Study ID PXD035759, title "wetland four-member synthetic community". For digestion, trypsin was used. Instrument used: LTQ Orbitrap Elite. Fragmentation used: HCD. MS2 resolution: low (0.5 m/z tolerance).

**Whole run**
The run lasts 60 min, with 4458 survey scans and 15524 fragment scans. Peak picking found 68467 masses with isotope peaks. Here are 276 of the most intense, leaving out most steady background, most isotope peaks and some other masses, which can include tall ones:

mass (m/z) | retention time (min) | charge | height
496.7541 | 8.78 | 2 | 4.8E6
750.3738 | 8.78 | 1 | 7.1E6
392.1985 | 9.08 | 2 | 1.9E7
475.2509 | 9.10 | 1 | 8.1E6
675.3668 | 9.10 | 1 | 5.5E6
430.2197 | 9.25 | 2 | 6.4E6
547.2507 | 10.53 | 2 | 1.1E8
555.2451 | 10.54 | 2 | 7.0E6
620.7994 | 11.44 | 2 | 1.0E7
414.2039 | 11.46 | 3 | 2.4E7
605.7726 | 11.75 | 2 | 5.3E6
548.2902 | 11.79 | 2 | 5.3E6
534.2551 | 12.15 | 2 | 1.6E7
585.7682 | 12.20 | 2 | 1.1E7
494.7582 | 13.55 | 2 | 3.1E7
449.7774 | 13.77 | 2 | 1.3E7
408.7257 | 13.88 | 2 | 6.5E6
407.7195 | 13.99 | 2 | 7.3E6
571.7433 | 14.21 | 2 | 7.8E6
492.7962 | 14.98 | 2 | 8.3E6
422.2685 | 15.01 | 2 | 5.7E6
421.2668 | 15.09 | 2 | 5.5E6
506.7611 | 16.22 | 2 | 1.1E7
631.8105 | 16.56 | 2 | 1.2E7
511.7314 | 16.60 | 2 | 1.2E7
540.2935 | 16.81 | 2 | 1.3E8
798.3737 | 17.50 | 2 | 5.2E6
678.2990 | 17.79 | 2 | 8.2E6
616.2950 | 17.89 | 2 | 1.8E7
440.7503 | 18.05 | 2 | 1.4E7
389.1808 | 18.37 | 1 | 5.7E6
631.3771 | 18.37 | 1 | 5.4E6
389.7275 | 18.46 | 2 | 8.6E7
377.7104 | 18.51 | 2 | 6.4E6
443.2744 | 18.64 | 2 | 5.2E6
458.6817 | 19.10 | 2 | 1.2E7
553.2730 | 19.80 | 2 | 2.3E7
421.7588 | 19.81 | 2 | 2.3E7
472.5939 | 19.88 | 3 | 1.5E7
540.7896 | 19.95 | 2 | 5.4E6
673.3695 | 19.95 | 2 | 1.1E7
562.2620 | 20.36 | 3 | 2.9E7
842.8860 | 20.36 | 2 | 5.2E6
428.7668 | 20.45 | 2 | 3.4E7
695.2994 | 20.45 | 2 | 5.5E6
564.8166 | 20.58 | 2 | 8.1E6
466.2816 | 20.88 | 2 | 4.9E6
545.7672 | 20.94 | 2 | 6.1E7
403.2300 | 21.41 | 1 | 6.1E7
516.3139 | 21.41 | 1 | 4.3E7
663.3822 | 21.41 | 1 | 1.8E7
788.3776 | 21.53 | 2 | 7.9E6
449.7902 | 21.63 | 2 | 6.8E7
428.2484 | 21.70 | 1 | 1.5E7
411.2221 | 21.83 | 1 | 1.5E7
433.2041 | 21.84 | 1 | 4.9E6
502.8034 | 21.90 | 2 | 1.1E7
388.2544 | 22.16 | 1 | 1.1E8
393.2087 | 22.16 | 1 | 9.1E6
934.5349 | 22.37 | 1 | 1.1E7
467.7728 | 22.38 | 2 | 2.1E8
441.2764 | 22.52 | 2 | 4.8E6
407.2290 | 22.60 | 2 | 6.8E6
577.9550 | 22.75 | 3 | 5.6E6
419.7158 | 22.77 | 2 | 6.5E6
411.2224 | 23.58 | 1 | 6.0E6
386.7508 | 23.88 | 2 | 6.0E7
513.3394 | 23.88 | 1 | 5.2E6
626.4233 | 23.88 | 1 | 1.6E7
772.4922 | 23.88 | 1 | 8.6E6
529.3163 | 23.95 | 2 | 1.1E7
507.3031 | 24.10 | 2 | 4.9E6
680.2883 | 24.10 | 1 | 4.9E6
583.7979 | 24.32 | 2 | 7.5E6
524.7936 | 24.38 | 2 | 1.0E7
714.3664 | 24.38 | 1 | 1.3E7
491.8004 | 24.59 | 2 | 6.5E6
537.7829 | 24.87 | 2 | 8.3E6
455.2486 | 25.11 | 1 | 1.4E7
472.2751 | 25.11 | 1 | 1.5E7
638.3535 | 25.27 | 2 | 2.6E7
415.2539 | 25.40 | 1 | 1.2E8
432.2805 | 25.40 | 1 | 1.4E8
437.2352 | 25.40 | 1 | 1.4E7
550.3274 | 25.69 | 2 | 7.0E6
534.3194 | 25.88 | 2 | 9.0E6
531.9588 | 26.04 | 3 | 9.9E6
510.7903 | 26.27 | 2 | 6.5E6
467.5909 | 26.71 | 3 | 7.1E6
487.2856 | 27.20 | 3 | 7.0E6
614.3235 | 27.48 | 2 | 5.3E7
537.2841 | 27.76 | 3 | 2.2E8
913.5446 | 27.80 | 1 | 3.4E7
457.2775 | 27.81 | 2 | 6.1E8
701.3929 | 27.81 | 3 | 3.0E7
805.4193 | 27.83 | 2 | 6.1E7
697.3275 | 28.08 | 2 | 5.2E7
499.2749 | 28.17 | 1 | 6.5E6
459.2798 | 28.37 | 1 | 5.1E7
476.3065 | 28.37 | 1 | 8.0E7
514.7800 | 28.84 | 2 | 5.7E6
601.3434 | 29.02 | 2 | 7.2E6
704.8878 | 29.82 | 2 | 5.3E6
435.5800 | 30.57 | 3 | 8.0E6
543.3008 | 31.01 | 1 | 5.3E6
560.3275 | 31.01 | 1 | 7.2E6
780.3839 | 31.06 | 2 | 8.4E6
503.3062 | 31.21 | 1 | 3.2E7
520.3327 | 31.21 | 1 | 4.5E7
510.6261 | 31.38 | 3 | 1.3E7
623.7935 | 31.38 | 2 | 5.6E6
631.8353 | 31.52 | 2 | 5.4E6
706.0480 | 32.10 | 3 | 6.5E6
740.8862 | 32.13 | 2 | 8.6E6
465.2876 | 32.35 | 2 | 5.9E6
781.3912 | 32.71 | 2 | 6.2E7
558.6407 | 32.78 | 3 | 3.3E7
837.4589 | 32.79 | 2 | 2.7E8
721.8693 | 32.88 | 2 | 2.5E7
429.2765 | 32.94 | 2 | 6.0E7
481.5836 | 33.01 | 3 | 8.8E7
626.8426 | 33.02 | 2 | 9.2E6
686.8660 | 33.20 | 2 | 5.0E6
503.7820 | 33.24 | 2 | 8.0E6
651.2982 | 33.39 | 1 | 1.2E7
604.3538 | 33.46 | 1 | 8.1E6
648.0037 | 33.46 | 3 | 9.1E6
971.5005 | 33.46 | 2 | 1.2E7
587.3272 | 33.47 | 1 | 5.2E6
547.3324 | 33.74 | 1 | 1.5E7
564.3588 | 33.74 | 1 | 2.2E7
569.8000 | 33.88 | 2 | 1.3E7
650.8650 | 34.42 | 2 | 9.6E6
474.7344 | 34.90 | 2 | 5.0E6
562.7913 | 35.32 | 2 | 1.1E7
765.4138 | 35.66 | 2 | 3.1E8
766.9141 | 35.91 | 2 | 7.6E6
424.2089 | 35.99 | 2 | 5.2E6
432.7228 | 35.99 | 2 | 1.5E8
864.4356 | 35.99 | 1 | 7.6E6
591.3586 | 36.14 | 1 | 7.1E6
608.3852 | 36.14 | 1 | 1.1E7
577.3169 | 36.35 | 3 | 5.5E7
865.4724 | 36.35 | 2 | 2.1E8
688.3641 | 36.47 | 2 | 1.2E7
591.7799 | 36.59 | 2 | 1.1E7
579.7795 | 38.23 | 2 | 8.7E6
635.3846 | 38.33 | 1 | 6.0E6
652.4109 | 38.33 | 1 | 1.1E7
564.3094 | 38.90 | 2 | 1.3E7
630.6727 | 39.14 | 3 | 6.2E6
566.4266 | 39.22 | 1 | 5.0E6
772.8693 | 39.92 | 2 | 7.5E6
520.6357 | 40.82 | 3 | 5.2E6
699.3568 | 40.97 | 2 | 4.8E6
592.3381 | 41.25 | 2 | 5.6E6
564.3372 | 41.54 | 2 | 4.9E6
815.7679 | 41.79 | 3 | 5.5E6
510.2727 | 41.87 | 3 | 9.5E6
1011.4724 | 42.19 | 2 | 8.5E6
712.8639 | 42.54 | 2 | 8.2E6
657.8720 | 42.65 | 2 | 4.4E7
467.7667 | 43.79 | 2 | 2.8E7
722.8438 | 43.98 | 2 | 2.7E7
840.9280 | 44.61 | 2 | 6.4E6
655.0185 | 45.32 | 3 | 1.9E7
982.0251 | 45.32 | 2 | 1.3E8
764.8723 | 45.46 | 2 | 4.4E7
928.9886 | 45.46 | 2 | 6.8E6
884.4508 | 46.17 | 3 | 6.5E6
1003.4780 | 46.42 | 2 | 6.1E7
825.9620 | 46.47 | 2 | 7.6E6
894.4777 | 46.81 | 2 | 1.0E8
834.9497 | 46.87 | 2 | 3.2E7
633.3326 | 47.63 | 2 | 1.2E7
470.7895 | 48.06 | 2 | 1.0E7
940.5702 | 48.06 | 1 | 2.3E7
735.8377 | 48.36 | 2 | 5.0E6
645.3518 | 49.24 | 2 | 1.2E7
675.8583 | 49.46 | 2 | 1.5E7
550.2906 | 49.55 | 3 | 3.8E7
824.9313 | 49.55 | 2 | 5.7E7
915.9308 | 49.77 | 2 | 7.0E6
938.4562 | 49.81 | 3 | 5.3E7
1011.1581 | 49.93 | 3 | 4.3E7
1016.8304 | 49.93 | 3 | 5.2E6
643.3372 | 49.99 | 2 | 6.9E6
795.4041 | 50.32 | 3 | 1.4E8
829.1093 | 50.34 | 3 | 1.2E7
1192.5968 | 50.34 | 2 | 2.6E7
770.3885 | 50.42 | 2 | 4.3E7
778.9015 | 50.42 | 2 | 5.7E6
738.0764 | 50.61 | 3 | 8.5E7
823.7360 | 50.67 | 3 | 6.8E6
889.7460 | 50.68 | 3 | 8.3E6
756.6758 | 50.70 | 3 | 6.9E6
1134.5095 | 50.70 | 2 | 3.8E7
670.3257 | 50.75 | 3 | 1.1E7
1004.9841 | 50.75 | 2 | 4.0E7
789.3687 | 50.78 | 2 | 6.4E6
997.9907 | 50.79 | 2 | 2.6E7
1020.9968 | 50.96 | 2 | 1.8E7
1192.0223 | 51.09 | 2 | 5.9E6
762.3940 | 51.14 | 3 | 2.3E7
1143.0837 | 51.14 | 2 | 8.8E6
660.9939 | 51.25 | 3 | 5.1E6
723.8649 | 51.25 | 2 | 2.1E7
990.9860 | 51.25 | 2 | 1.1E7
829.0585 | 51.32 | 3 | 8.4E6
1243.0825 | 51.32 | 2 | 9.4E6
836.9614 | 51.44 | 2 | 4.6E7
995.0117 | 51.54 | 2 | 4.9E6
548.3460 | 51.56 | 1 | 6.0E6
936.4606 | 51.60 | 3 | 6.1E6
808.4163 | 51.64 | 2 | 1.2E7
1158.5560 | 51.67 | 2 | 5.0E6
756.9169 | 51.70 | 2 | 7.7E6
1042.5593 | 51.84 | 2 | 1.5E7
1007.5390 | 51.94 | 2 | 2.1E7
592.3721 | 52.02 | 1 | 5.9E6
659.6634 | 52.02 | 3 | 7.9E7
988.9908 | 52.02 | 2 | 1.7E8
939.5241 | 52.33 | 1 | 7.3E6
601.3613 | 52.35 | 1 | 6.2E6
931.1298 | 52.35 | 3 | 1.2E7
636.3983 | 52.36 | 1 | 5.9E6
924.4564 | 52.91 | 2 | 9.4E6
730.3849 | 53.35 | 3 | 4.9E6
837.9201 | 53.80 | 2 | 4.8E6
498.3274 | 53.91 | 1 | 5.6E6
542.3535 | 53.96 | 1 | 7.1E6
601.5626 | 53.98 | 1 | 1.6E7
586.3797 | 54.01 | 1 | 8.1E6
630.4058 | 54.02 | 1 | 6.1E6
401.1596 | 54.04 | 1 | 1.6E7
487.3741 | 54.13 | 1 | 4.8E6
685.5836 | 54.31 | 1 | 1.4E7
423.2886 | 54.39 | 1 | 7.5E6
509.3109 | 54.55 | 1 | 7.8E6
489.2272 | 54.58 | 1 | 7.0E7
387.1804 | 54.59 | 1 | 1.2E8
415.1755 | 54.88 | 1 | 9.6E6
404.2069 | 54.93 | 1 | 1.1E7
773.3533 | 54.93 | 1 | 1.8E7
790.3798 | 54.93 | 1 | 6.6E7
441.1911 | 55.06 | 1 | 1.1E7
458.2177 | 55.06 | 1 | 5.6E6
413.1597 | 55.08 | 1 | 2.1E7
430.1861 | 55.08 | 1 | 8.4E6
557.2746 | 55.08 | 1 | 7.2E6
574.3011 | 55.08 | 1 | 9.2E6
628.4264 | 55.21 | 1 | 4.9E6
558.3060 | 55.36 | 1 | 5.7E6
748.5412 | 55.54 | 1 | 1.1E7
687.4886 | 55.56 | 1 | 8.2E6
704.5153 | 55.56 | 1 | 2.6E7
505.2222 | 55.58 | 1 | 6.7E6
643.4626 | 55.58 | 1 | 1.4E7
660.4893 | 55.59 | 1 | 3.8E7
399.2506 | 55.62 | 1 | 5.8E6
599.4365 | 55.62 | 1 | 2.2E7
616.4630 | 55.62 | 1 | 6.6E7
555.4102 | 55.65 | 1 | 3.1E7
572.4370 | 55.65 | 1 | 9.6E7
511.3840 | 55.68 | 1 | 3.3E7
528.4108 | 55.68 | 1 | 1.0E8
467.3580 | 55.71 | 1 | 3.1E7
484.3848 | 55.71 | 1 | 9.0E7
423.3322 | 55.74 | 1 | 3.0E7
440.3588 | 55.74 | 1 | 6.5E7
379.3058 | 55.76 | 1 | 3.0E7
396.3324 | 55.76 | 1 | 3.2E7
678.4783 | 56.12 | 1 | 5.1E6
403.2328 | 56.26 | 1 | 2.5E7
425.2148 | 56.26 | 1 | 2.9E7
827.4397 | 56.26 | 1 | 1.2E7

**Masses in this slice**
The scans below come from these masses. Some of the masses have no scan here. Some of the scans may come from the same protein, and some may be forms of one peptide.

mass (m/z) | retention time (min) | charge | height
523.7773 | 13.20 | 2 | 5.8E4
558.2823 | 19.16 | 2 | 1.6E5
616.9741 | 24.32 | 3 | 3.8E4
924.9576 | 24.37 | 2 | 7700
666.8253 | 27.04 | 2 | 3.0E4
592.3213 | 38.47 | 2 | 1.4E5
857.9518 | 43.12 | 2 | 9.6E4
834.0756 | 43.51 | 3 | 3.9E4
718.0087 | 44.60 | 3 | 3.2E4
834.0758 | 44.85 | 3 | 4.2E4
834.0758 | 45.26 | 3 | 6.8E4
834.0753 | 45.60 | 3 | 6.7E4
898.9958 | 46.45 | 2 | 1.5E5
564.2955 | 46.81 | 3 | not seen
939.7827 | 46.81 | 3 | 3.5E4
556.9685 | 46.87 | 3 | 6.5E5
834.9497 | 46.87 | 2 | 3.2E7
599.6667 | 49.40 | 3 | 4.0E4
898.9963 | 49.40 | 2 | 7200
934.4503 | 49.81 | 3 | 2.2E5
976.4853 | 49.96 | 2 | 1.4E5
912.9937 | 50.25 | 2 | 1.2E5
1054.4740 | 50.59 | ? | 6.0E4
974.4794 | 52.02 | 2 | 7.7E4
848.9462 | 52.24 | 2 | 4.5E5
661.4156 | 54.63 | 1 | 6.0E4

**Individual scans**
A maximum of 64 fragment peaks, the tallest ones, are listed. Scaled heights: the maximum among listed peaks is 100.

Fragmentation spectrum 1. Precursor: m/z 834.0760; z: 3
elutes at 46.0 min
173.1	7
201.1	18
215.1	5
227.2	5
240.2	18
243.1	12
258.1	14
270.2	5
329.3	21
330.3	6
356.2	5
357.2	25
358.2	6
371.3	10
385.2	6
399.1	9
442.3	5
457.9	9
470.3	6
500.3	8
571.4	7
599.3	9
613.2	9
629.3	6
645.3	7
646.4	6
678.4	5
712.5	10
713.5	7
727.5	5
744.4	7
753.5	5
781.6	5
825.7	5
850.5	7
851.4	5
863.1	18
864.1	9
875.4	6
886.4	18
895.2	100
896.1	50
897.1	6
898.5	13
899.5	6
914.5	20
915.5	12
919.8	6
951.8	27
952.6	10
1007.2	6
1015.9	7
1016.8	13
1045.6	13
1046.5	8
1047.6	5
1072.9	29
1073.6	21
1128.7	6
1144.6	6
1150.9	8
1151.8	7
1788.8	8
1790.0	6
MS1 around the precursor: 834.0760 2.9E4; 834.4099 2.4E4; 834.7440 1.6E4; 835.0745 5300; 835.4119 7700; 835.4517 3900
Assignments: y5 645.3, y8 914.5, y8^2 457.9, y9 1045.6, y10 1144.6, y13^2 753.5, y16 1788.8, y16^2 895.2, y17^2 951.8, y18^2 1015.9, y19^2 1072.9, b2 201.1, b3 258.1, b4 357.2, b5 470.3, b6 599.3, b7 712.5, b12^2 613.2, y13-H2O^2 744.4, b3-H2O 240.2, a2 173.1, a4 329.3, a5 442.3, a6 571.4, y16-NH3^2 or y16-H2O^2 886.4, b4 isotope 358.2, y8 isotope 915.5, y9 isotope 1046.5, y16 isotope 1790.0
Assignment: VTGVIEIPEGTEMVMPGDHITM[Oxidation]K, 55%; else VTGVIEIPEGTEMVM[Oxidation]PGDHITMK, 40%
Source protein: Elongation factor Tu (tuf, B8I5N8)

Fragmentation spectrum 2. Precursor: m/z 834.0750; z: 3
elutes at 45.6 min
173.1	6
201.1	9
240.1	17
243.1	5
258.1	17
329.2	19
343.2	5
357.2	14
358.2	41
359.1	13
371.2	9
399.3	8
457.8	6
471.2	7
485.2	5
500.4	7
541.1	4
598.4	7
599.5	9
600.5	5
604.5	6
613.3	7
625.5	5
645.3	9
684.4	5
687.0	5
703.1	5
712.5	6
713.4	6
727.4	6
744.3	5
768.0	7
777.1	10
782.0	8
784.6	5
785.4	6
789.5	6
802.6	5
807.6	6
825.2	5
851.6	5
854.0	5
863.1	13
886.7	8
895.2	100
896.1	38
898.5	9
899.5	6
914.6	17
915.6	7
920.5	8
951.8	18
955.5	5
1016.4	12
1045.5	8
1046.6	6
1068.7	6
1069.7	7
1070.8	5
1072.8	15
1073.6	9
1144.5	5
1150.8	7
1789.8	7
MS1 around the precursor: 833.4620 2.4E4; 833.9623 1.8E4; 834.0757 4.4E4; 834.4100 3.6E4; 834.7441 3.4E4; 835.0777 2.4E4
Assignments: y5 645.3, y8 914.6, y8^2 457.8, y9 1045.5, y10 1144.5, y12^2 703.1, y14^2 782.0, y16^2 895.2, y17^2 951.8, y18^2 1016.4, y19^2 1072.8, y21^2 1150.8, b2 201.1, b3 258.1, b4 357.2, b6 599.5, b7 712.5, b12^2 613.3, b3-H2O 240.1, b9-H2O 920.5, b12-H2O^2 604.5, a2 173.1, a4 329.2, a7 684.4, y8 isotope 915.6, y9 isotope 1046.6
Assignment: VTGVIEIPEGTEMVMPGDHITM[Oxidation]K, 90%
Source protein: Elongation factor Tu (tuf, B8I5N8)

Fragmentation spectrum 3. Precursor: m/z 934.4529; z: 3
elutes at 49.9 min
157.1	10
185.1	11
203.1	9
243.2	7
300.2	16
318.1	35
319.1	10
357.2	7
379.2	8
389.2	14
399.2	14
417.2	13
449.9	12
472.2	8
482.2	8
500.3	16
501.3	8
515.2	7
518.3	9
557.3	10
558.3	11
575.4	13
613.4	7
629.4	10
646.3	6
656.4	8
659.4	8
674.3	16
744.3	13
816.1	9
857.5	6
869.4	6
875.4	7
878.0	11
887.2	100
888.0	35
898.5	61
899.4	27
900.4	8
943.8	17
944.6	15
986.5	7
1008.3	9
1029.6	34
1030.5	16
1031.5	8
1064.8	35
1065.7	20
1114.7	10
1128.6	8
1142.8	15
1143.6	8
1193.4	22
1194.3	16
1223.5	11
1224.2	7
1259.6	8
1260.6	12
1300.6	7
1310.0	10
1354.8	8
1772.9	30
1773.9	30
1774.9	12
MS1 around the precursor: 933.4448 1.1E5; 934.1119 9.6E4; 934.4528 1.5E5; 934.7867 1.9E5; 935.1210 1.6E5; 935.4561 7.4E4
Assignments: y3 379.2, y5 629.4, y6 744.3, y8 898.5, y8^2 449.9, y10 1128.6, y11 1259.6, y18^2 1008.3, y19^2 1064.8, y21^2 1142.8, y22^2 1193.4, y24^2 1300.6, b2 203.1, b3 318.1, b4 417.2, b5 518.3, b6 575.4, b7 674.3, b2-H2O 185.1, b3-H2O 300.2, b4-H2O 399.2, b5-H2O 500.3, b6-H2O 557.3, b6-NH3 558.3, b7-H2O 656.4, a4 389.2, a7 646.3, b17-H2O^2 or y16-H2O^2 878.0, y16^2 or b17^2 887.2, y17^2 or b18-H2O^2 943.8, b17 or y16 1772.9, y8 isotope 899.4
Assignment: TTDVTGVIEIPEGTEMVMPGDHITMK, 99%
Source protein: Elongation factor Tu (tuf, B8I5N8)

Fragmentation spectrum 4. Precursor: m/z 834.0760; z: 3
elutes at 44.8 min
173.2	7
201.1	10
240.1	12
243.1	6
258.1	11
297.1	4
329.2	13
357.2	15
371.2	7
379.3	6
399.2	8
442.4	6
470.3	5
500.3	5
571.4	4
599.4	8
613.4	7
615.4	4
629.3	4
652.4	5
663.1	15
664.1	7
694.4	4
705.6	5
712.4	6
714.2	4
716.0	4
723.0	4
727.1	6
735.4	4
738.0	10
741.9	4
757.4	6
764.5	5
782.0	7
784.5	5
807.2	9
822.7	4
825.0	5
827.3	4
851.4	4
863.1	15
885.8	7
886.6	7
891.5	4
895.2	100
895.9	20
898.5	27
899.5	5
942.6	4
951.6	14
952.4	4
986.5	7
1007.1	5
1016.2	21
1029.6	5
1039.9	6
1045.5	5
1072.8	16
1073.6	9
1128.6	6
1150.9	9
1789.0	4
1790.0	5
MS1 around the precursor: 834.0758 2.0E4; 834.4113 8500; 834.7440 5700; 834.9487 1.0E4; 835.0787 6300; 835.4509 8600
Same precursor as scan 2. A modification may sit on another residue here, which would move the fragments between the two sites. Recurring here: scan 2's b7, b12^2, y14^2, y16^2, y17^2, y18^2, y19^2 and y21^2.
Assignments: y3 379.3, y8 898.5, y9 1029.6, y10 1128.6, y14^2 782.0, y16^2 895.2, y17^2 951.6, y18^2 1016.2, y19^2 1072.8, y21^2 1150.9, b2 201.1, b3 258.1, b4 357.2, b5 470.3, b6 599.4, b7 712.4, b12^2 613.4, y17-H2O^2 942.6, y18-H2O^2 1007.1, b3-H2O 240.1, a2 173.2, a4 329.2, y8 isotope 899.5
Assignment: VTGVIEIPEGTEM[Oxidation]VMPGDHITMK, 80%; else VTGVIEIPEGTEMVM[Oxidation]PGDHITMK, 15%
Source protein: Elongation factor Tu (tuf, B8I5N8)

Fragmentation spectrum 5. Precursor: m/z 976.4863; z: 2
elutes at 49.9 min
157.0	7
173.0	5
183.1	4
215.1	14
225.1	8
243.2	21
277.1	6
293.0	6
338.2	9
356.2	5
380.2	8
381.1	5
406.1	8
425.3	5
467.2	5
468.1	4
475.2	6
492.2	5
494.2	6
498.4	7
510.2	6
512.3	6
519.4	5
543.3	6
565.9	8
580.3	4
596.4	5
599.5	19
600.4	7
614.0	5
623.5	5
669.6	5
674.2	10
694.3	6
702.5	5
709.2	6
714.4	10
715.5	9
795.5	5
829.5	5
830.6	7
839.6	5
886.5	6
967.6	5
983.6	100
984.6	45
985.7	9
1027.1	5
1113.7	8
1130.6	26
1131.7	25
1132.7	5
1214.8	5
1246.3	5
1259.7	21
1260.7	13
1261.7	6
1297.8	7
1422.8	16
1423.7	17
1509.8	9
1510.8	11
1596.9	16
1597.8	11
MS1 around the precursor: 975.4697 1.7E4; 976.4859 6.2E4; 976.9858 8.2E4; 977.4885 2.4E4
Assignments: y4 498.4, y5 599.5, y6 714.4, y7 829.5, y8 886.5, y9 983.6, y9^2 492.2, y10 1130.6, y10^2 565.9, y11 1259.7, y12 1422.8, y13 1509.8, y14 1596.9, b2 243.2, b3 356.2, y10-NH3 1113.7, b2-H2O 225.1, b3-H2O 338.2, b4-H2O 425.3, b5-H2O 512.3, a2 215.1, precursor-H2O^2 967.6, y5 isotope 600.4, y9 isotope 984.6, y11 isotope 1260.7, y12 isotope 1423.7, y14 isotope 1597.8
Assignment: ELLSSYEFPGDDTPIIR, 99%
Source protein: Elongation factor Tu (tuf, B8I5N8)

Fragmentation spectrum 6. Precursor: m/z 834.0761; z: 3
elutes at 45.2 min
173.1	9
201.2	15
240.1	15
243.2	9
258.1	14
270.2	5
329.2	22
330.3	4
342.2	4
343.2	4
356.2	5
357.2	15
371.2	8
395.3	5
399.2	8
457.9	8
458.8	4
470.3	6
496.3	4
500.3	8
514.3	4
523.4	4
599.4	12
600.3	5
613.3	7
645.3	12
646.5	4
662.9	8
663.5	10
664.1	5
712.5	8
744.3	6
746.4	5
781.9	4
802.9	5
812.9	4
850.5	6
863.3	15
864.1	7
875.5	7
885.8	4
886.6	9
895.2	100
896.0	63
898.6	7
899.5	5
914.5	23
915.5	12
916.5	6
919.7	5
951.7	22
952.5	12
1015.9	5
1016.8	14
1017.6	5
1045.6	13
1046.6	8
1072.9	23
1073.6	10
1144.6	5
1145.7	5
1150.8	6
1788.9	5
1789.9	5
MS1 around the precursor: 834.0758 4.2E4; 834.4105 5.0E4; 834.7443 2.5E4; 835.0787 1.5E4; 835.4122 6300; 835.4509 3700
The same precursor as scan 2 and at about the same time. Shared peaks include that scan's y9, y10, y14^2, y16^2, y17^2, y18^2, y19^2 and y21^2.
Assignments: y3 395.3, y5 645.3, y8 914.5, y8^2 457.9, y9 1045.6, y9^2 523.4, y10 1144.6, y14^2 781.9, y16 1788.9, y16^2 895.2, y17^2 951.7, y18^2 1015.9, y19^2 1072.9, y21^2 1150.8, b2 201.2, b3 258.1, b4 357.2, b5 470.3, b6 599.4, b7 712.5, b12^2 613.3, b3-H2O 240.1, b18-H2O^2 919.7, a2 173.1, a4 329.2, b6 isotope 600.3, y5 isotope 646.5, y8 isotope 915.5, y9 isotope 1046.6, y16 isotope 1789.9
Assignment: VTGVIEIPEGTEMVMPGDHITM[Oxidation]K, 98%
Source protein: Elongation factor Tu (tuf, B8I5N8)

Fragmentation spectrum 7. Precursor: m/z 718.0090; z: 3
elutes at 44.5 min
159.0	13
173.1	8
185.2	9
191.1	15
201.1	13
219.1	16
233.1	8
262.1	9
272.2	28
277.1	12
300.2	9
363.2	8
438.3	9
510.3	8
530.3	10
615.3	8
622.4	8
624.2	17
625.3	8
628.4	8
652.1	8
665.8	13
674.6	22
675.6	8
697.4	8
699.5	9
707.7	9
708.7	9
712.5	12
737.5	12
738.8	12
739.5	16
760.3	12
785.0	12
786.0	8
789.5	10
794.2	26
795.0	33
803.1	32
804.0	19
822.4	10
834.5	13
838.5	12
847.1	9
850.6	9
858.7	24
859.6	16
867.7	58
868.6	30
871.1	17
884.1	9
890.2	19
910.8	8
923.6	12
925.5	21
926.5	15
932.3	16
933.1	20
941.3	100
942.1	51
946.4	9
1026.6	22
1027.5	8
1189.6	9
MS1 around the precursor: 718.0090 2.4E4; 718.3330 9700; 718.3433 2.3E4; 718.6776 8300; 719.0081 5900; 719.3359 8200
Assignments: y4 438.3, y6 697.4, y7 834.5, y11^2 624.2, y12^2 674.6, y13^2 738.8, y14^2 803.1, y15^2 867.7, y16^2 941.3, b2 159.0, b3 272.2, y2-NH3 277.1
Assignment: TGIFEQETNGLQHQMSGFK, 99%
Source protein: ABC-type Na+ efflux pump permease component-like protein (Ccel_1178, B8I035)

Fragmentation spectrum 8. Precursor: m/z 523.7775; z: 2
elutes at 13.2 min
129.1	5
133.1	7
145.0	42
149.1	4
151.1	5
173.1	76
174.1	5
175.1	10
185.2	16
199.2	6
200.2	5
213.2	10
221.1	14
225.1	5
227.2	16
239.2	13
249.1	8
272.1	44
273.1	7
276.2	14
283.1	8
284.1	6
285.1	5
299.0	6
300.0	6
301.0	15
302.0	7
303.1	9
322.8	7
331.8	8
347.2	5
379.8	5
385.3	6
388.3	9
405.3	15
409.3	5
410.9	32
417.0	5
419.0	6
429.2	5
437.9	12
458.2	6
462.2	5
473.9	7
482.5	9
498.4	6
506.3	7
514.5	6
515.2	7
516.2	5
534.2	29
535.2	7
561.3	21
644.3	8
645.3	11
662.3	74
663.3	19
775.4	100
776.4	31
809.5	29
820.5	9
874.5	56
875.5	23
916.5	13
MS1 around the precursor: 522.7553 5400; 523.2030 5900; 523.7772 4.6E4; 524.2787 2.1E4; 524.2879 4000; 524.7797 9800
Assignments: y1 175.1, y2 276.2, y3 405.3, y4 534.2, y5 662.3, y5^2 331.8, y6 775.4, y6^2 388.3, y7 874.5, y7^2 437.9, b2 173.1, b3 272.1, b4 385.3, y5-H2O 644.3, y5-NH3 645.3, a2 145.0, y4 isotope 535.2, y5 isotope 663.3, y6 isotope 776.4, y7 isotope 875.5
Assignment: TAVLQEETR, 99%
Source protein: a variant or close relative of Acetate--CoA ligase (acsA, F4BX06, Methanothrix soehngenii)

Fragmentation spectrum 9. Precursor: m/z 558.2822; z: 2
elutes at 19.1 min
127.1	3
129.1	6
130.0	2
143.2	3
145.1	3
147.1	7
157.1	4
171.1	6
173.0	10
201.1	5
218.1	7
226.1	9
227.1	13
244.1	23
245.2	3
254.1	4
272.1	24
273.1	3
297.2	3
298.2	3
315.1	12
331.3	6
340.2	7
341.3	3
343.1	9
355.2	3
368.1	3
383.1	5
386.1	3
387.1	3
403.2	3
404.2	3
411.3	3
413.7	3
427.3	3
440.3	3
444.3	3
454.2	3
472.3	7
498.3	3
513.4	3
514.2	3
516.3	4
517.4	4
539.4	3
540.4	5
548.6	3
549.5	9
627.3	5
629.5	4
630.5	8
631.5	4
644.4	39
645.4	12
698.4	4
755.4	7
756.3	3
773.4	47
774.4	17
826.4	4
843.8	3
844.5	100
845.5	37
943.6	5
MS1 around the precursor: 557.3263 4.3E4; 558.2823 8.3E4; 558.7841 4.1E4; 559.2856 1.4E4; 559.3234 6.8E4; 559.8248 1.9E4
Assignments: y1 147.1, y2 218.1, y3 331.3, y6 644.4, y7 773.4, y8 844.5, y9 943.6, b2 173.0, b3 272.1, b4 343.1, y1-H2O 129.1, y5-H2O 539.4, y5-NH3 540.4, y7-H2O 755.4, y8-H2O 826.4, b3-H2O 254.1, b5-H2O 454.2, a2 145.1, a3 244.1, a4 315.1, a5 444.3, precursor-H2O^2 549.5, y6 isotope 645.4, y7-H2O isotope 756.3, y7 isotope 774.4, y8 isotope 845.5
Assignment: DGVAESPELAK, 99%
Source protein: Acetate--CoA ligase (acsA, F4BX06, Methanothrix soehngenii)

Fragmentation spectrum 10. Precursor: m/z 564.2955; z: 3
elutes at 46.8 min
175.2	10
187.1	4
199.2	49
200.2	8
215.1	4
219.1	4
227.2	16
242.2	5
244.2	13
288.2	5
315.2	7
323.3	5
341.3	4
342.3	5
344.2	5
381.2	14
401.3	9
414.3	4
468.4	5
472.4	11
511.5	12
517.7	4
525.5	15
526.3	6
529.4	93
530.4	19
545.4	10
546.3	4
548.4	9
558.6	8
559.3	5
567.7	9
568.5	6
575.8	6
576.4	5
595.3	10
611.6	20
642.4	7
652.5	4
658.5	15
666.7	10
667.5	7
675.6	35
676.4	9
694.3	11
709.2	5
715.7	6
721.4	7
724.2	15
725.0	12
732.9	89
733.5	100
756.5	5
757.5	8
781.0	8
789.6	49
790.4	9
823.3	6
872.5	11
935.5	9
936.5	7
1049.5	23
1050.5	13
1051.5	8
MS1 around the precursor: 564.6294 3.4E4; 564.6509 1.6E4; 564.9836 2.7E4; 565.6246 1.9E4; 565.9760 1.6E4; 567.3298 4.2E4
Assignments: y1 175.2, y2 288.2, y3 401.3, y4 472.4, y5 529.4, y6 642.4, y7 756.5, y11^2 575.8, y12^2 611.6, y13^2 675.6, y14^2 732.9, y15^2 789.6, b2 227.2, b3 342.3, b9 935.5, b9^2 468.4, b10 1049.5, b10^2 525.5, a2 199.2, y5 isotope 530.4, b9 isotope 936.5, b10 isotope 1050.5
Assignment: LLDQAEAGDNIGALLR with a sodium ion in place of a proton (+21.982 Da) (unlocalised), 90%
Source protein: Elongation factor Tu (tuf, B8I5N8)

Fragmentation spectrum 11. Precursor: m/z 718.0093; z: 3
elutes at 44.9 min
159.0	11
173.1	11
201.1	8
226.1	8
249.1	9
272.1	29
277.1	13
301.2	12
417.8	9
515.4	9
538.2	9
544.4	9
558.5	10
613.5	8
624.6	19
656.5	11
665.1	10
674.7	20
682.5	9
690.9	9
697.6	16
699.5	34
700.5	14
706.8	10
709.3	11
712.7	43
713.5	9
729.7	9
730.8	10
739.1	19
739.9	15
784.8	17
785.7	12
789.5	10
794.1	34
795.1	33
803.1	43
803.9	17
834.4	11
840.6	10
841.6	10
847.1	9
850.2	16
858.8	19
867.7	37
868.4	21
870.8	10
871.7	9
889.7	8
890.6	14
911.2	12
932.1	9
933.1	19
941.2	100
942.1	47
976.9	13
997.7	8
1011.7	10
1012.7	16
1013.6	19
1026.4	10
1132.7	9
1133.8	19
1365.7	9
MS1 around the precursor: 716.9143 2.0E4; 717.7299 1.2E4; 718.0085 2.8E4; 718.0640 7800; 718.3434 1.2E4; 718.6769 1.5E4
Same precursor as scan 7 and at about the same time. Recurring here: scan 7's b2, b3, y7, y12^2, y13^2, y14^2, y15^2 and y16^2.
Assignments: y7 834.4, y7^2 417.8, y9^2 538.2, y10 1132.7, y12^2 674.7, y13^2 739.1, y14^2 803.1, y15^2 867.7, y16^2 941.2, y17^2 997.7, y18^2 1026.4, b2 159.0, b3 272.1, y2-NH3 277.1, y14-H2O^2 794.1
Assignment: TGIFEQETNGLQHQMSGFK, 99%
Source protein: ABC-type Na+ efflux pump permease component-like protein (Ccel_1178, B8I035)

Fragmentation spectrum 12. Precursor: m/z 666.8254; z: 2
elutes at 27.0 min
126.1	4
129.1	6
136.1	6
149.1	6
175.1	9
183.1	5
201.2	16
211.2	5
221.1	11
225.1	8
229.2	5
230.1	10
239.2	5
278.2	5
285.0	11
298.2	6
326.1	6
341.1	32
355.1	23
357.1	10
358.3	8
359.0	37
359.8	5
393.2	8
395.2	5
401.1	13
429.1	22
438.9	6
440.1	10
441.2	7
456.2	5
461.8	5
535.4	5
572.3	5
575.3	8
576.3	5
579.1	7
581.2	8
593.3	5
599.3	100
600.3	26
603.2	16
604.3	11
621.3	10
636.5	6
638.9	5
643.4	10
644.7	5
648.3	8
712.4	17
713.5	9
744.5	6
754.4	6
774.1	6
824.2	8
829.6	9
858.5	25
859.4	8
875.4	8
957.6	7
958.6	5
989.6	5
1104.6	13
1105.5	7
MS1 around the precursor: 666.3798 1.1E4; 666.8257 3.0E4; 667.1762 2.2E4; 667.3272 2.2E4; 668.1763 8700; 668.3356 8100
Assignments: y1 175.1, y3 401.1, y5 599.3, y6 712.4, y7 875.4, y8 989.6, y9 1104.6, b2 229.2, b5 621.3, y7-NH3 858.5, b2-H2O 211.2, b3-H2O 326.1, b4-H2O 440.1, b5-H2O 603.2, a2 201.2, imm(Y) 136.1, y5 isotope 600.3, y6 isotope 713.5, y7-NH3 isotope 859.4, y9 isotope 1105.5
Assignment: EVDNYIPTPER, 99%
Source protein: Elongation factor Tu (tuf, B8I5N8)

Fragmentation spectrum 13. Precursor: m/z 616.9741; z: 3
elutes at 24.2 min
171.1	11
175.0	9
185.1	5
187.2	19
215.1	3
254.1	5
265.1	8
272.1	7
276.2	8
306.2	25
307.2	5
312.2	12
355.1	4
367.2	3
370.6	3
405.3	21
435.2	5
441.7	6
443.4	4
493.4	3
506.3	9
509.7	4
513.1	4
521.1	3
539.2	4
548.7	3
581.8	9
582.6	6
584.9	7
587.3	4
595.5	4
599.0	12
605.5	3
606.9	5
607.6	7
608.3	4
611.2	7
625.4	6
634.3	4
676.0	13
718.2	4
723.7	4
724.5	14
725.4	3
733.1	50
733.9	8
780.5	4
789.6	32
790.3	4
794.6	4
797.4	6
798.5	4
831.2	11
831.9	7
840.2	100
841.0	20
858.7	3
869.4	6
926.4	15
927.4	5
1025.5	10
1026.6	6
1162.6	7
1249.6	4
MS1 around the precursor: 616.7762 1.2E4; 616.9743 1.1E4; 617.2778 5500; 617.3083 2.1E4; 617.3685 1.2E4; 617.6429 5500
Assignments: y1 175.0, y2 276.2, y3 405.3, y4 506.3, y5 634.3, y6 797.4, y7 926.4, y8 1025.5, y9 1162.6, y9^2 581.8, y10 1249.6, y10^2 625.4, y11^2 676.0, y12^2 733.1, y13^2 789.6, y14^2 840.2, b2 171.1, b3 272.1, b11^2 608.3, y14-H2O^2 831.2, b4-H2O 367.2, y6 isotope 798.5, y7 isotope 927.4, y8 isotope 1026.6
Assignment: GITINTSHVEYQTETR, 99%
Source protein: Elongation factor Tu (tuf, B8I5N8)

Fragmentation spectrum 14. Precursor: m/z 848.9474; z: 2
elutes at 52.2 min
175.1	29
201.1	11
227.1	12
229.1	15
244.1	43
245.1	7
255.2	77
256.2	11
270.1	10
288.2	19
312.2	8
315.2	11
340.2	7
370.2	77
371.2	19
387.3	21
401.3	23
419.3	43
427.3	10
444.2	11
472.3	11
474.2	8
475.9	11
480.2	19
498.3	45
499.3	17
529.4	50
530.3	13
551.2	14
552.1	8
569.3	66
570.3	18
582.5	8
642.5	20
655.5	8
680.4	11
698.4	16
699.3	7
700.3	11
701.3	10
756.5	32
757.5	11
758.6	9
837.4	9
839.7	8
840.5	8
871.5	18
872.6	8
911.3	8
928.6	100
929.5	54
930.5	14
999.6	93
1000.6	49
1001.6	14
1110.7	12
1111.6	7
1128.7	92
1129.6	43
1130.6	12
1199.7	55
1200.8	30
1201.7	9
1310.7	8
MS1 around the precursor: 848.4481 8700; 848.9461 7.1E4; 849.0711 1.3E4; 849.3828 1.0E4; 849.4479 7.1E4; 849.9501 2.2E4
Against scan 10, this peptide measures about 6.02 Da heavier. Shared peaks include that scan's y1, y2, y3, y4, y5, y6 and y7.
Assignments: y1 175.1, y2 288.2, y3 401.3, y4 472.3, y5 529.4, y6 642.5, y7 756.5, y8 871.5, y9 928.6, y10 999.6, y11 1128.7, y12 1199.7, b2 255.2, b3 370.2, b4 498.3, b5 569.3, b6 698.4, y8-H2O^2 427.3, y11-H2O 1110.7, y13-NH3 1310.7, y13-H2O^2 655.5, b4-H2O 480.2, b6-H2O 680.4, a2 227.1, b3 isotope 371.2, b4 isotope 499.3, y5 isotope 530.3, b5 isotope 570.3, b6 isotope 699.3, y7 isotope 757.5, y8 isotope 872.6, y9 isotope 929.5, y10 isotope 1000.6, y11 isotope 1129.6, y12 isotope 1200.8
Assignment: [Formyl]-LLDQAEAGDNIGALLR, 85%
Source protein: Elongation factor Tu (tuf, B8I5N8)

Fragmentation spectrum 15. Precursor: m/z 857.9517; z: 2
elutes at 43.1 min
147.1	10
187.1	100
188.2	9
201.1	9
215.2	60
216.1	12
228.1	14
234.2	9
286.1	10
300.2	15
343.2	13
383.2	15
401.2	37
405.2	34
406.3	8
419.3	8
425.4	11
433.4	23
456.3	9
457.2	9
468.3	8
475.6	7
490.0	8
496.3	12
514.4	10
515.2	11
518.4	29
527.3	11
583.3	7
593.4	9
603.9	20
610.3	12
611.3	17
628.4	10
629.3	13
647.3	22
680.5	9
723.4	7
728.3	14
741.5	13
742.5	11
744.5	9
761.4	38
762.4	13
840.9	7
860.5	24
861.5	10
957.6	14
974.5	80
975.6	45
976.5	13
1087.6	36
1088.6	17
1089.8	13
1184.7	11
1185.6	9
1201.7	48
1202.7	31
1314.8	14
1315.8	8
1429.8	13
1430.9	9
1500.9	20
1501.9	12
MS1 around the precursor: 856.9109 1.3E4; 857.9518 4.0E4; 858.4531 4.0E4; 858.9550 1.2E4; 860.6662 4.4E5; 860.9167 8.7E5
Assignments: y1 147.1, y2 234.2, y4 405.2, y5 518.4, y6 647.3, y7 761.4, y8 860.5, y9 974.5, y10 1087.6, y11 1201.7, y12 1314.8, y13 1429.8, y14 1500.9, b2 215.2, b3 286.1, b4 401.2, b5 514.4, b6 628.4, b7 741.5, y6-H2O 629.3, y7-NH3 744.5, y9-NH3 957.6, y11-NH3 1184.7, b4-H2O 383.2, b5-H2O 496.3, b6-H2O 610.3, b6-NH3 611.3, b7-H2O 723.4, a2 187.1, y4 isotope 406.3, y7 isotope 762.4, y8 isotope 861.5, y9 isotope 975.6, y10 isotope 1088.6, y11-NH3 isotope 1185.6, y11 isotope 1202.7, y12 isotope 1315.8, y13 isotope 1430.9, y14 isotope 1501.9
Assignment: TLADLNINVNELGNSK, 99%
Source protein: ABC-type Na+ efflux pump permease component-like protein (Ccel_1178, B8I035)

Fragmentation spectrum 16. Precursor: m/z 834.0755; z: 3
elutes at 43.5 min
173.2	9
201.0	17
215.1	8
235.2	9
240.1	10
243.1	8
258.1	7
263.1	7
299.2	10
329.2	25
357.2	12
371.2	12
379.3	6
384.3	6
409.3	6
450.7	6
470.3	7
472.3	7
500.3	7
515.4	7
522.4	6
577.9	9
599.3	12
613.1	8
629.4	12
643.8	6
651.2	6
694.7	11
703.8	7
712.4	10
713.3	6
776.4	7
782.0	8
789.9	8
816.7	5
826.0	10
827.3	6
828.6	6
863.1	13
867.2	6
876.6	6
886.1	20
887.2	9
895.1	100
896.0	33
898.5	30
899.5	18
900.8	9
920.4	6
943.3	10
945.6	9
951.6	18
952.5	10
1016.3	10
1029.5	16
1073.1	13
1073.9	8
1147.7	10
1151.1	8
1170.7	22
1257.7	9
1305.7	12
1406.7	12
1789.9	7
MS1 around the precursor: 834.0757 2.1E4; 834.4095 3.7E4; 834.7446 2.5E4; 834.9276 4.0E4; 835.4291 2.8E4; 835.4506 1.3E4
The same precursor as scan 2, but 2 min earlier. A modification may sit on another residue here, which would move the fragments between the two sites. The peaks in common include scan 2's b4, b6, b7, b12^2, y14^2, y16^2, y17^2 and y18^2.
Assignments: y3 379.3, y5 629.4, y8 898.5, y9 1029.5, y9^2 515.4, y14^2 782.0, y16^2 895.1, y17^2 951.6, y18^2 1016.3, b2 201.0, b3 258.1, b4 357.2, b5 470.3, b6 599.3, b7 712.4, b12^2 613.1, y16-H2O^2 886.1, b3-H2O 240.1, b9-H2O 920.4, a2 173.2, a4 329.2, b7 isotope 713.3, y8 isotope 899.5
Assignment: VTGVIEIPEGTEM[Oxidation]VMPGDHITMK, 98%
Source protein: Elongation factor Tu (tuf, B8I5N8)

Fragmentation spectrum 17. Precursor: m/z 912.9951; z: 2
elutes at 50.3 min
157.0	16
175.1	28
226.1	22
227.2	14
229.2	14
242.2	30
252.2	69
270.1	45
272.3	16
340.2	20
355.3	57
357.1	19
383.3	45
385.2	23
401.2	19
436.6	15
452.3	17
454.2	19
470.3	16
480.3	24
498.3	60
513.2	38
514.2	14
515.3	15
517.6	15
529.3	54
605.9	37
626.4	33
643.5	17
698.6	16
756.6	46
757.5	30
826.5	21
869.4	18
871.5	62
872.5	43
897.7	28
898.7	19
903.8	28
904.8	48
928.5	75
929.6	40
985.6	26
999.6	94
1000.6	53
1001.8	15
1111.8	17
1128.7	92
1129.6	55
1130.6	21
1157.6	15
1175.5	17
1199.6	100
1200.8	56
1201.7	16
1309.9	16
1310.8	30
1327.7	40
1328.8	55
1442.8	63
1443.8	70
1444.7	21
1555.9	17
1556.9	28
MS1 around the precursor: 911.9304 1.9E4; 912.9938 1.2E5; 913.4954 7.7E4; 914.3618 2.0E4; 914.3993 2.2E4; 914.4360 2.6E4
Against scan 14, the neutral mass is about 128.10 Da heavier. The peaks in common include that scan's y3, y5, y7, y8, y9, y10, y11 and y12. Shifted by that mass: scan 14's b3 to 498.3 (b4 here), b4 to 626.4 (b5 here), b6 to 826.5 (b7 here).
Assignments: y1 175.1, y3 401.2, y5 529.3, y7 756.6, y8 871.5, y8^2 436.6, y9 928.5, y10 999.6, y11 1128.7, y12 1199.6, y13 1327.7, y14 1442.8, y15 1555.9, b1 157.0, b2 270.1, b4 498.3, b5 626.4, b7 826.5, b2-H2O 252.2, b4-H2O 480.3, a2 242.2, a3 355.3, a4 470.3, b3 or y3-H2O 383.3, precursor-H2O^2 903.8, y8 isotope 872.5, y9 isotope 929.6, y10 isotope 1000.6, y11 isotope 1129.6, y12 isotope 1200.8, y14 isotope 1443.8
Assignment: [Formyl]-KLLDQAEAGDNIGALLR, 90%
Source protein: Elongation factor Tu (tuf, B8I5N8)

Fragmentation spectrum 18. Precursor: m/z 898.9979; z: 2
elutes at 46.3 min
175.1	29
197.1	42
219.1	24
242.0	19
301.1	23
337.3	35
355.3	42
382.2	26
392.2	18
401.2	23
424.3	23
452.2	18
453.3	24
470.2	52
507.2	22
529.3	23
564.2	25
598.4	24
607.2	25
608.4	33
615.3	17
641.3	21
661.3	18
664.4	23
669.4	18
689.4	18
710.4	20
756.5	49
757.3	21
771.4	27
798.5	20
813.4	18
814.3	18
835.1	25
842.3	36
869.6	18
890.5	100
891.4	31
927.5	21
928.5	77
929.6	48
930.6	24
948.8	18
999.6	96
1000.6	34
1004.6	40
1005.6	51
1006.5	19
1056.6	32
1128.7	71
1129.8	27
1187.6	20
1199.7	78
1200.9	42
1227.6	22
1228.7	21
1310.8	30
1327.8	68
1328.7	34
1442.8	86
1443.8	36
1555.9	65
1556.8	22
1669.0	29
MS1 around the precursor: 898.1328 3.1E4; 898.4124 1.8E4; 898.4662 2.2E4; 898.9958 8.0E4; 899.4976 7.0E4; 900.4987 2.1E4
Against scan 17, this peptide measures about 27.99 Da lighter. Recurring here: that scan's y7, y9, y10, y11, y12, y13, y14 and y15. Shifted by that mass: that scan's b4 to 470.2, b5 to 598.4, b7 to 798.5.
Assignments: y1 175.1, y3 401.2, y5 529.3, y7 756.5, y9 928.5, y10 999.6, y11 1128.7, y12 1199.7, y13 1327.8, y13^2 664.4, y14 1442.8, y15 1555.9, y16 1669.0, y16^2 835.1, b3 355.3, b4 470.2, b5 598.4, b6 669.4, b7 798.5, b8 869.6, b3-H2O 337.3, b4-NH3 453.3, precursor-H2O^2 890.5, y7 isotope 757.3, y9 isotope 929.6, y10 isotope 1000.6, y11 isotope 1129.8, y12 isotope 1200.9, y13 isotope 1328.7, y14 isotope 1443.8, y15 isotope 1556.8
Assignment: KLLDQAEAGDNIGALLR, 99%
Source protein: Elongation factor Tu (tuf, B8I5N8)

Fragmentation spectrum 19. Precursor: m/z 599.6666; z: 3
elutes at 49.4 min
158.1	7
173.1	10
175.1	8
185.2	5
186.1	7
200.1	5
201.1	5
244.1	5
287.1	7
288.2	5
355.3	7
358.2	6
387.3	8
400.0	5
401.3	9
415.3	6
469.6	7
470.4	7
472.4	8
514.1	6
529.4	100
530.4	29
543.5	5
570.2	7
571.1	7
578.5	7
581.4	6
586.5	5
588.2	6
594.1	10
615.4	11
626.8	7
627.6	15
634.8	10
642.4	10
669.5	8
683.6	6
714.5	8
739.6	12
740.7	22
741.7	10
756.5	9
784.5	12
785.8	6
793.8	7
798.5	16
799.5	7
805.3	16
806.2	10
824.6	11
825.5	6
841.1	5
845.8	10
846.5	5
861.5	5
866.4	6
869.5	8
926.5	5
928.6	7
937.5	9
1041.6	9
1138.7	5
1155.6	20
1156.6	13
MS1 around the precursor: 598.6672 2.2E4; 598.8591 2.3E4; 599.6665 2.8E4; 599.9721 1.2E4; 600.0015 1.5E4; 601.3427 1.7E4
The same neutral mass as scan 18, in a different charge state, but 3 min later. Recurring here: scan 18's b6, b7, b8, y1, y3, y5, y7 and y9.
Assignments: y1 175.1, y3 401.3, y4 472.4, y5 529.4, y6 642.4, y7 756.5, y9 928.6, b3 355.3, b4 470.4, b6 669.5, b7 798.5, b8 869.5, b9 926.5, b10 1041.6, b11 1155.6, b11^2 578.5, b12^2 634.8, y1-NH3 158.1, y7-NH3 739.6, b5-NH3 581.4, y5 isotope 530.4, b7 isotope 799.5, b11 isotope 1156.6
Assignment: KLLDQAEAGDNIGALLR, 99%
Source protein: Elongation factor Tu (tuf, B8I5N8)

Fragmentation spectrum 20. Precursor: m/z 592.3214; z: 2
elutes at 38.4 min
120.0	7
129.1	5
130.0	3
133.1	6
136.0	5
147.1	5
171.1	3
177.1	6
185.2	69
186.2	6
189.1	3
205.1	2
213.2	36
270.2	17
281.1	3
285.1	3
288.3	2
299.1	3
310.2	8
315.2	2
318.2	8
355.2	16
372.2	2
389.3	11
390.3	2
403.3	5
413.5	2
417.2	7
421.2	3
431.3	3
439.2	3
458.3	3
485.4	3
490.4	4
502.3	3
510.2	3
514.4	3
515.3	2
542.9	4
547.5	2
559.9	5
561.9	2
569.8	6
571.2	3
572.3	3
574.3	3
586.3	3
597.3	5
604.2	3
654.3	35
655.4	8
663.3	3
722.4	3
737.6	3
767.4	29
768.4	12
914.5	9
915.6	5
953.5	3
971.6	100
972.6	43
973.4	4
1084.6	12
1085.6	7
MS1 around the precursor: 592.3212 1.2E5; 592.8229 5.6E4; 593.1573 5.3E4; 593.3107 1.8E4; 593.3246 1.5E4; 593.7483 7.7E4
Assignments: y1 147.1, y2 310.2, y3 439.2, y4 510.2, y5 597.3, y6 654.3, y7 767.4, y8 914.5, y9 971.6, y10 1084.6, y10^2 542.9, b2 213.2, b3 270.2, b4 417.2, y1-H2O 129.1, y3-H2O 421.2, y9-H2O 953.5, a2 185.2, a4 389.3, a5 502.3, imm(F) 120.0, imm(Y) 136.0, y6 isotope 655.4, y7 isotope 768.4, y8 isotope 915.6, y9 isotope 972.6, y10 isotope 1085.6
Assignment: VLGFLGSAEYK, 99%
Source protein: Elongation factor Tu (tuf, B8I5N8)

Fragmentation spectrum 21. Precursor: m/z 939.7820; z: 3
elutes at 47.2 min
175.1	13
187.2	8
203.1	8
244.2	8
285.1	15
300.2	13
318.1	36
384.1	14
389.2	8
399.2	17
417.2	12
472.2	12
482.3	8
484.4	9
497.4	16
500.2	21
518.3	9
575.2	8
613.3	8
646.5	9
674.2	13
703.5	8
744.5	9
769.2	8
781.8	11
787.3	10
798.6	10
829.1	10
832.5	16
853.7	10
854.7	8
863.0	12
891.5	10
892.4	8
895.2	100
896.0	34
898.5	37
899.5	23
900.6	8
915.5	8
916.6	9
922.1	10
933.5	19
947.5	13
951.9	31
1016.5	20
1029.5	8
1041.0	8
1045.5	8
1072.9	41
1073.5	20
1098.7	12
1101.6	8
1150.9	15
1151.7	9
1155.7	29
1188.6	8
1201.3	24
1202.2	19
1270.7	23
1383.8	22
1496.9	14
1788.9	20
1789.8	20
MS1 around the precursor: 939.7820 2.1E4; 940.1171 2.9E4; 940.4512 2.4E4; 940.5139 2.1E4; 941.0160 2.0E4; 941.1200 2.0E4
Relative to scan 3, the neutral mass is about 15.99 Da heavier. The peaks in common include that scan's b2, b3, b4, b5, b6, b7, y6 and y8. Moved by the same mass, divided by the ion's charge: that scan's y19^2 to 1072.9, y21^2 to 1150.9, y22^2 to 1201.3.
Assignments: y6 744.5, y8 898.5, y9 1045.5, y14^2 781.8, y16 1788.9, y16^2 895.2, y17^2 951.9, y19^2 1072.9, y21^2 1150.9, y22^2 1201.3, b2 203.1, b3 318.1, b4 417.2, b5 518.3, b6 575.2, b7 674.2, b8 787.3, b9 916.6, b10 1029.5, b24^2 1270.7, b3-H2O 300.2, b4-H2O 399.2, b5-H2O 500.2, a2 175.1, a4 389.2, a7 646.5, a11 1098.7, y8 isotope 899.5, y16 isotope 1789.8
Assignment: TTDVTGVIEIPEGTEMVM[Oxidation]PGDHITMK, 80%; else TTDVTGVIEIPEGTEM[Oxidation]VMPGDHITMK, 15%
Source protein: Elongation factor Tu (tuf, B8I5N8)

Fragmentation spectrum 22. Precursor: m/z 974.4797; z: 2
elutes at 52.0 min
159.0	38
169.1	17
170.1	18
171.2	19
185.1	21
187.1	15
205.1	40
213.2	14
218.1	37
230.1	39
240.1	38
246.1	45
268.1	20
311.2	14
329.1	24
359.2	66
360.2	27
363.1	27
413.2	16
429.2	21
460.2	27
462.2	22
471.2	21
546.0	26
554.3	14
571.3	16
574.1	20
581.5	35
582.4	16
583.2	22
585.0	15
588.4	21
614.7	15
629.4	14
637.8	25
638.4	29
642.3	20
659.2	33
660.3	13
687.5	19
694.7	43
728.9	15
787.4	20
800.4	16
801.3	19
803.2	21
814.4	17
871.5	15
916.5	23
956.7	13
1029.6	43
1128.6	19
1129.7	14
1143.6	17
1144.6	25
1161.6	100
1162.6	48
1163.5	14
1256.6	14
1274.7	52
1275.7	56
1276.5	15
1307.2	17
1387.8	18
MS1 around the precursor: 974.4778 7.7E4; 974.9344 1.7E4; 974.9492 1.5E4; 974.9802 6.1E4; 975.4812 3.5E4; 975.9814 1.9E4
Assignments: y2 205.1, y4 363.1, y5 462.2, y12 1161.6, b2 246.1, b3 359.2, b4 460.2, b7 659.2, b13 1274.7, y2-H2O 187.1, b6-NH3 571.3, b7-NH3 642.3, b13-H2O 1256.6, a2 218.1, y8 or b8 787.4, b7 isotope 660.3, y12 isotope 1162.6
Assignment: NMITGAAQMDGAILVVSAAD, 99%
Source protein: Elongation factor Tu (tuf, B8I5N8)

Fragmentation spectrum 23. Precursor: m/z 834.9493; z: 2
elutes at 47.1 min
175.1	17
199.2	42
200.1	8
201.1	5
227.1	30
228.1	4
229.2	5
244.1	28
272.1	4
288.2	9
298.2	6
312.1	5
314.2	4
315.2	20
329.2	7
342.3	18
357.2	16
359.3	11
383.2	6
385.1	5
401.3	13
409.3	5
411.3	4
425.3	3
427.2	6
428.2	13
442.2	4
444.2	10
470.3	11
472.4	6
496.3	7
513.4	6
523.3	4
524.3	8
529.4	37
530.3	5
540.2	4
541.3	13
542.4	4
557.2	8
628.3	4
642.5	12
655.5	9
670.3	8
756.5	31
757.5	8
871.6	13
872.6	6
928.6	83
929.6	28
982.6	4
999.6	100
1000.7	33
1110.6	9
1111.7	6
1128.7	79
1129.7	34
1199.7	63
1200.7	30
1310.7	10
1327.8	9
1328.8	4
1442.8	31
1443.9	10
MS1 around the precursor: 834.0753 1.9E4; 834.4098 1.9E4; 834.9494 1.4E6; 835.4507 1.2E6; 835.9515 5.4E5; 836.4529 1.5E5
Compared with scan 10, this peptide measures about 21.98 Da lighter. Shared peaks include that scan's b3, y1, y2, y3, y4, y5, y6 and y7.
Assignments: y1 175.1, y2 288.2, y3 401.3, y4 472.4, y5 529.4, y6 642.5, y7 756.5, y8 871.6, y9 928.6, y10 999.6, y11 1128.7, y12 1199.7, y13 1327.8, y14 1442.8, b2 227.1, b3 342.3, b4 470.3, b5 541.3, b6 670.3, y10-NH3 982.6, y11-H2O 1110.6, y13-NH3 1310.7, y13-H2O^2 655.5, b5-H2O 523.3, b5-NH3 524.3, a2 199.2, a3 314.2, a4 442.2, a5 513.4, y5 isotope 530.3, b5 isotope 542.4, y7 isotope 757.5, y8 isotope 872.6, y9 isotope 929.6, y10 isotope 1000.7, y11 isotope 1129.7, y12 isotope 1200.7, y13 isotope 1328.8, y14 isotope 1443.9
Assignment: LLDQAEAGDNIGALLR, 99%
Source protein: Elongation factor Tu (tuf, B8I5N8)

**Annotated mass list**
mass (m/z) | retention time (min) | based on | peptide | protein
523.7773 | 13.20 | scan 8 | TAVLQEETR | a variant or close relative of acsA
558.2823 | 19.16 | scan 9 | DGVAESPELAK | acsA
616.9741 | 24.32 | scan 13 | GITINTSHVEYQTETR | tuf
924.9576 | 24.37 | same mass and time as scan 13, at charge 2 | GITINTSHVEYQTETR | tuf
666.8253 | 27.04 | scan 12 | EVDNYIPTPER | tuf
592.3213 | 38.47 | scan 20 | VLGFLGSAEYK | tuf
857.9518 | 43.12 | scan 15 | TLADLNINVNELGNSK | ABC-type Na+ efflux pump permease component-like protein (B8I035)
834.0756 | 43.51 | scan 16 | VTGVIEIPEGTEM[Oxidation]VMPGDHITMK | tuf
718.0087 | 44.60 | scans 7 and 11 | TGIFEQETNGLQHQMSGFK | ABC-type Na+ efflux pump permease component-like protein (B8I035)
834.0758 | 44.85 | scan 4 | VTGVIEIPEGTEM[Oxidation]VMPGDHITMK (site uncertain) | tuf
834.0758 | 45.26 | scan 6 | VTGVIEIPEGTEMVMPGDHITM[Oxidation]K | tuf
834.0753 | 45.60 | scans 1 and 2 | VTGVIEIPEGTEMVMPGDHITM[Oxidation]K | tuf
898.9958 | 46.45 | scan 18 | KLLDQAEAGDNIGALLR | tuf
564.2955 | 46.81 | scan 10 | LLDQAEAGDNIGALLR plus a sodium ion in place of a proton (+21.982 Da), site not determined | tuf
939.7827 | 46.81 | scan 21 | TTDVTGVIEIPEGTEMVM[Oxidation]PGDHITMK (site uncertain) | tuf
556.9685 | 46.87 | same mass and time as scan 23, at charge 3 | LLDQAEAGDNIGALLR | tuf
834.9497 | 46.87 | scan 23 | LLDQAEAGDNIGALLR | tuf
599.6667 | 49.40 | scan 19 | KLLDQAEAGDNIGALLR | tuf
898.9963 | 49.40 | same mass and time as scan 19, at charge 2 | KLLDQAEAGDNIGALLR | tuf
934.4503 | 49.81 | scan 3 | TTDVTGVIEIPEGTEMVMPGDHITMK | tuf
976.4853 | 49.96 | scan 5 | ELLSSYEFPGDDTPIIR | tuf
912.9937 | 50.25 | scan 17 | [Formyl]-KLLDQAEAGDNIGALLR | tuf
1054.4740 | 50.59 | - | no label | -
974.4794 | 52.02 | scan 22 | NMITGAAQMDGAILVVSAAD | tuf
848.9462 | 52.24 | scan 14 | [Formyl]-LLDQAEAGDNIGALLR | tuf
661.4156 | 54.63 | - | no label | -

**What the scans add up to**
- Scans 1, 2, 3, 4, 5, 6, 10, 12, 13, 14, 16, 17, 18, 19, 20, 21, 22 and 23: 9 peptides of Elongation factor Tu (tuf, B8I5N8). These scans cover residues 35-45, 60-75, 91-110, 156-172, 200-210, 270-286 and 341-366 of its 400 residues.
- Scans 7, 11 and 15: 2 peptides of ABC-type Na+ efflux pump permease component-like protein (Ccel_1178, B8I035). These scans cover residues 73-91 and 169-184 of its 426 residues.
- Scans 8 and 9: 2 peptides of Acetate--CoA ligase (acsA, F4BX06, Methanothrix soehngenii) or of its close relatives.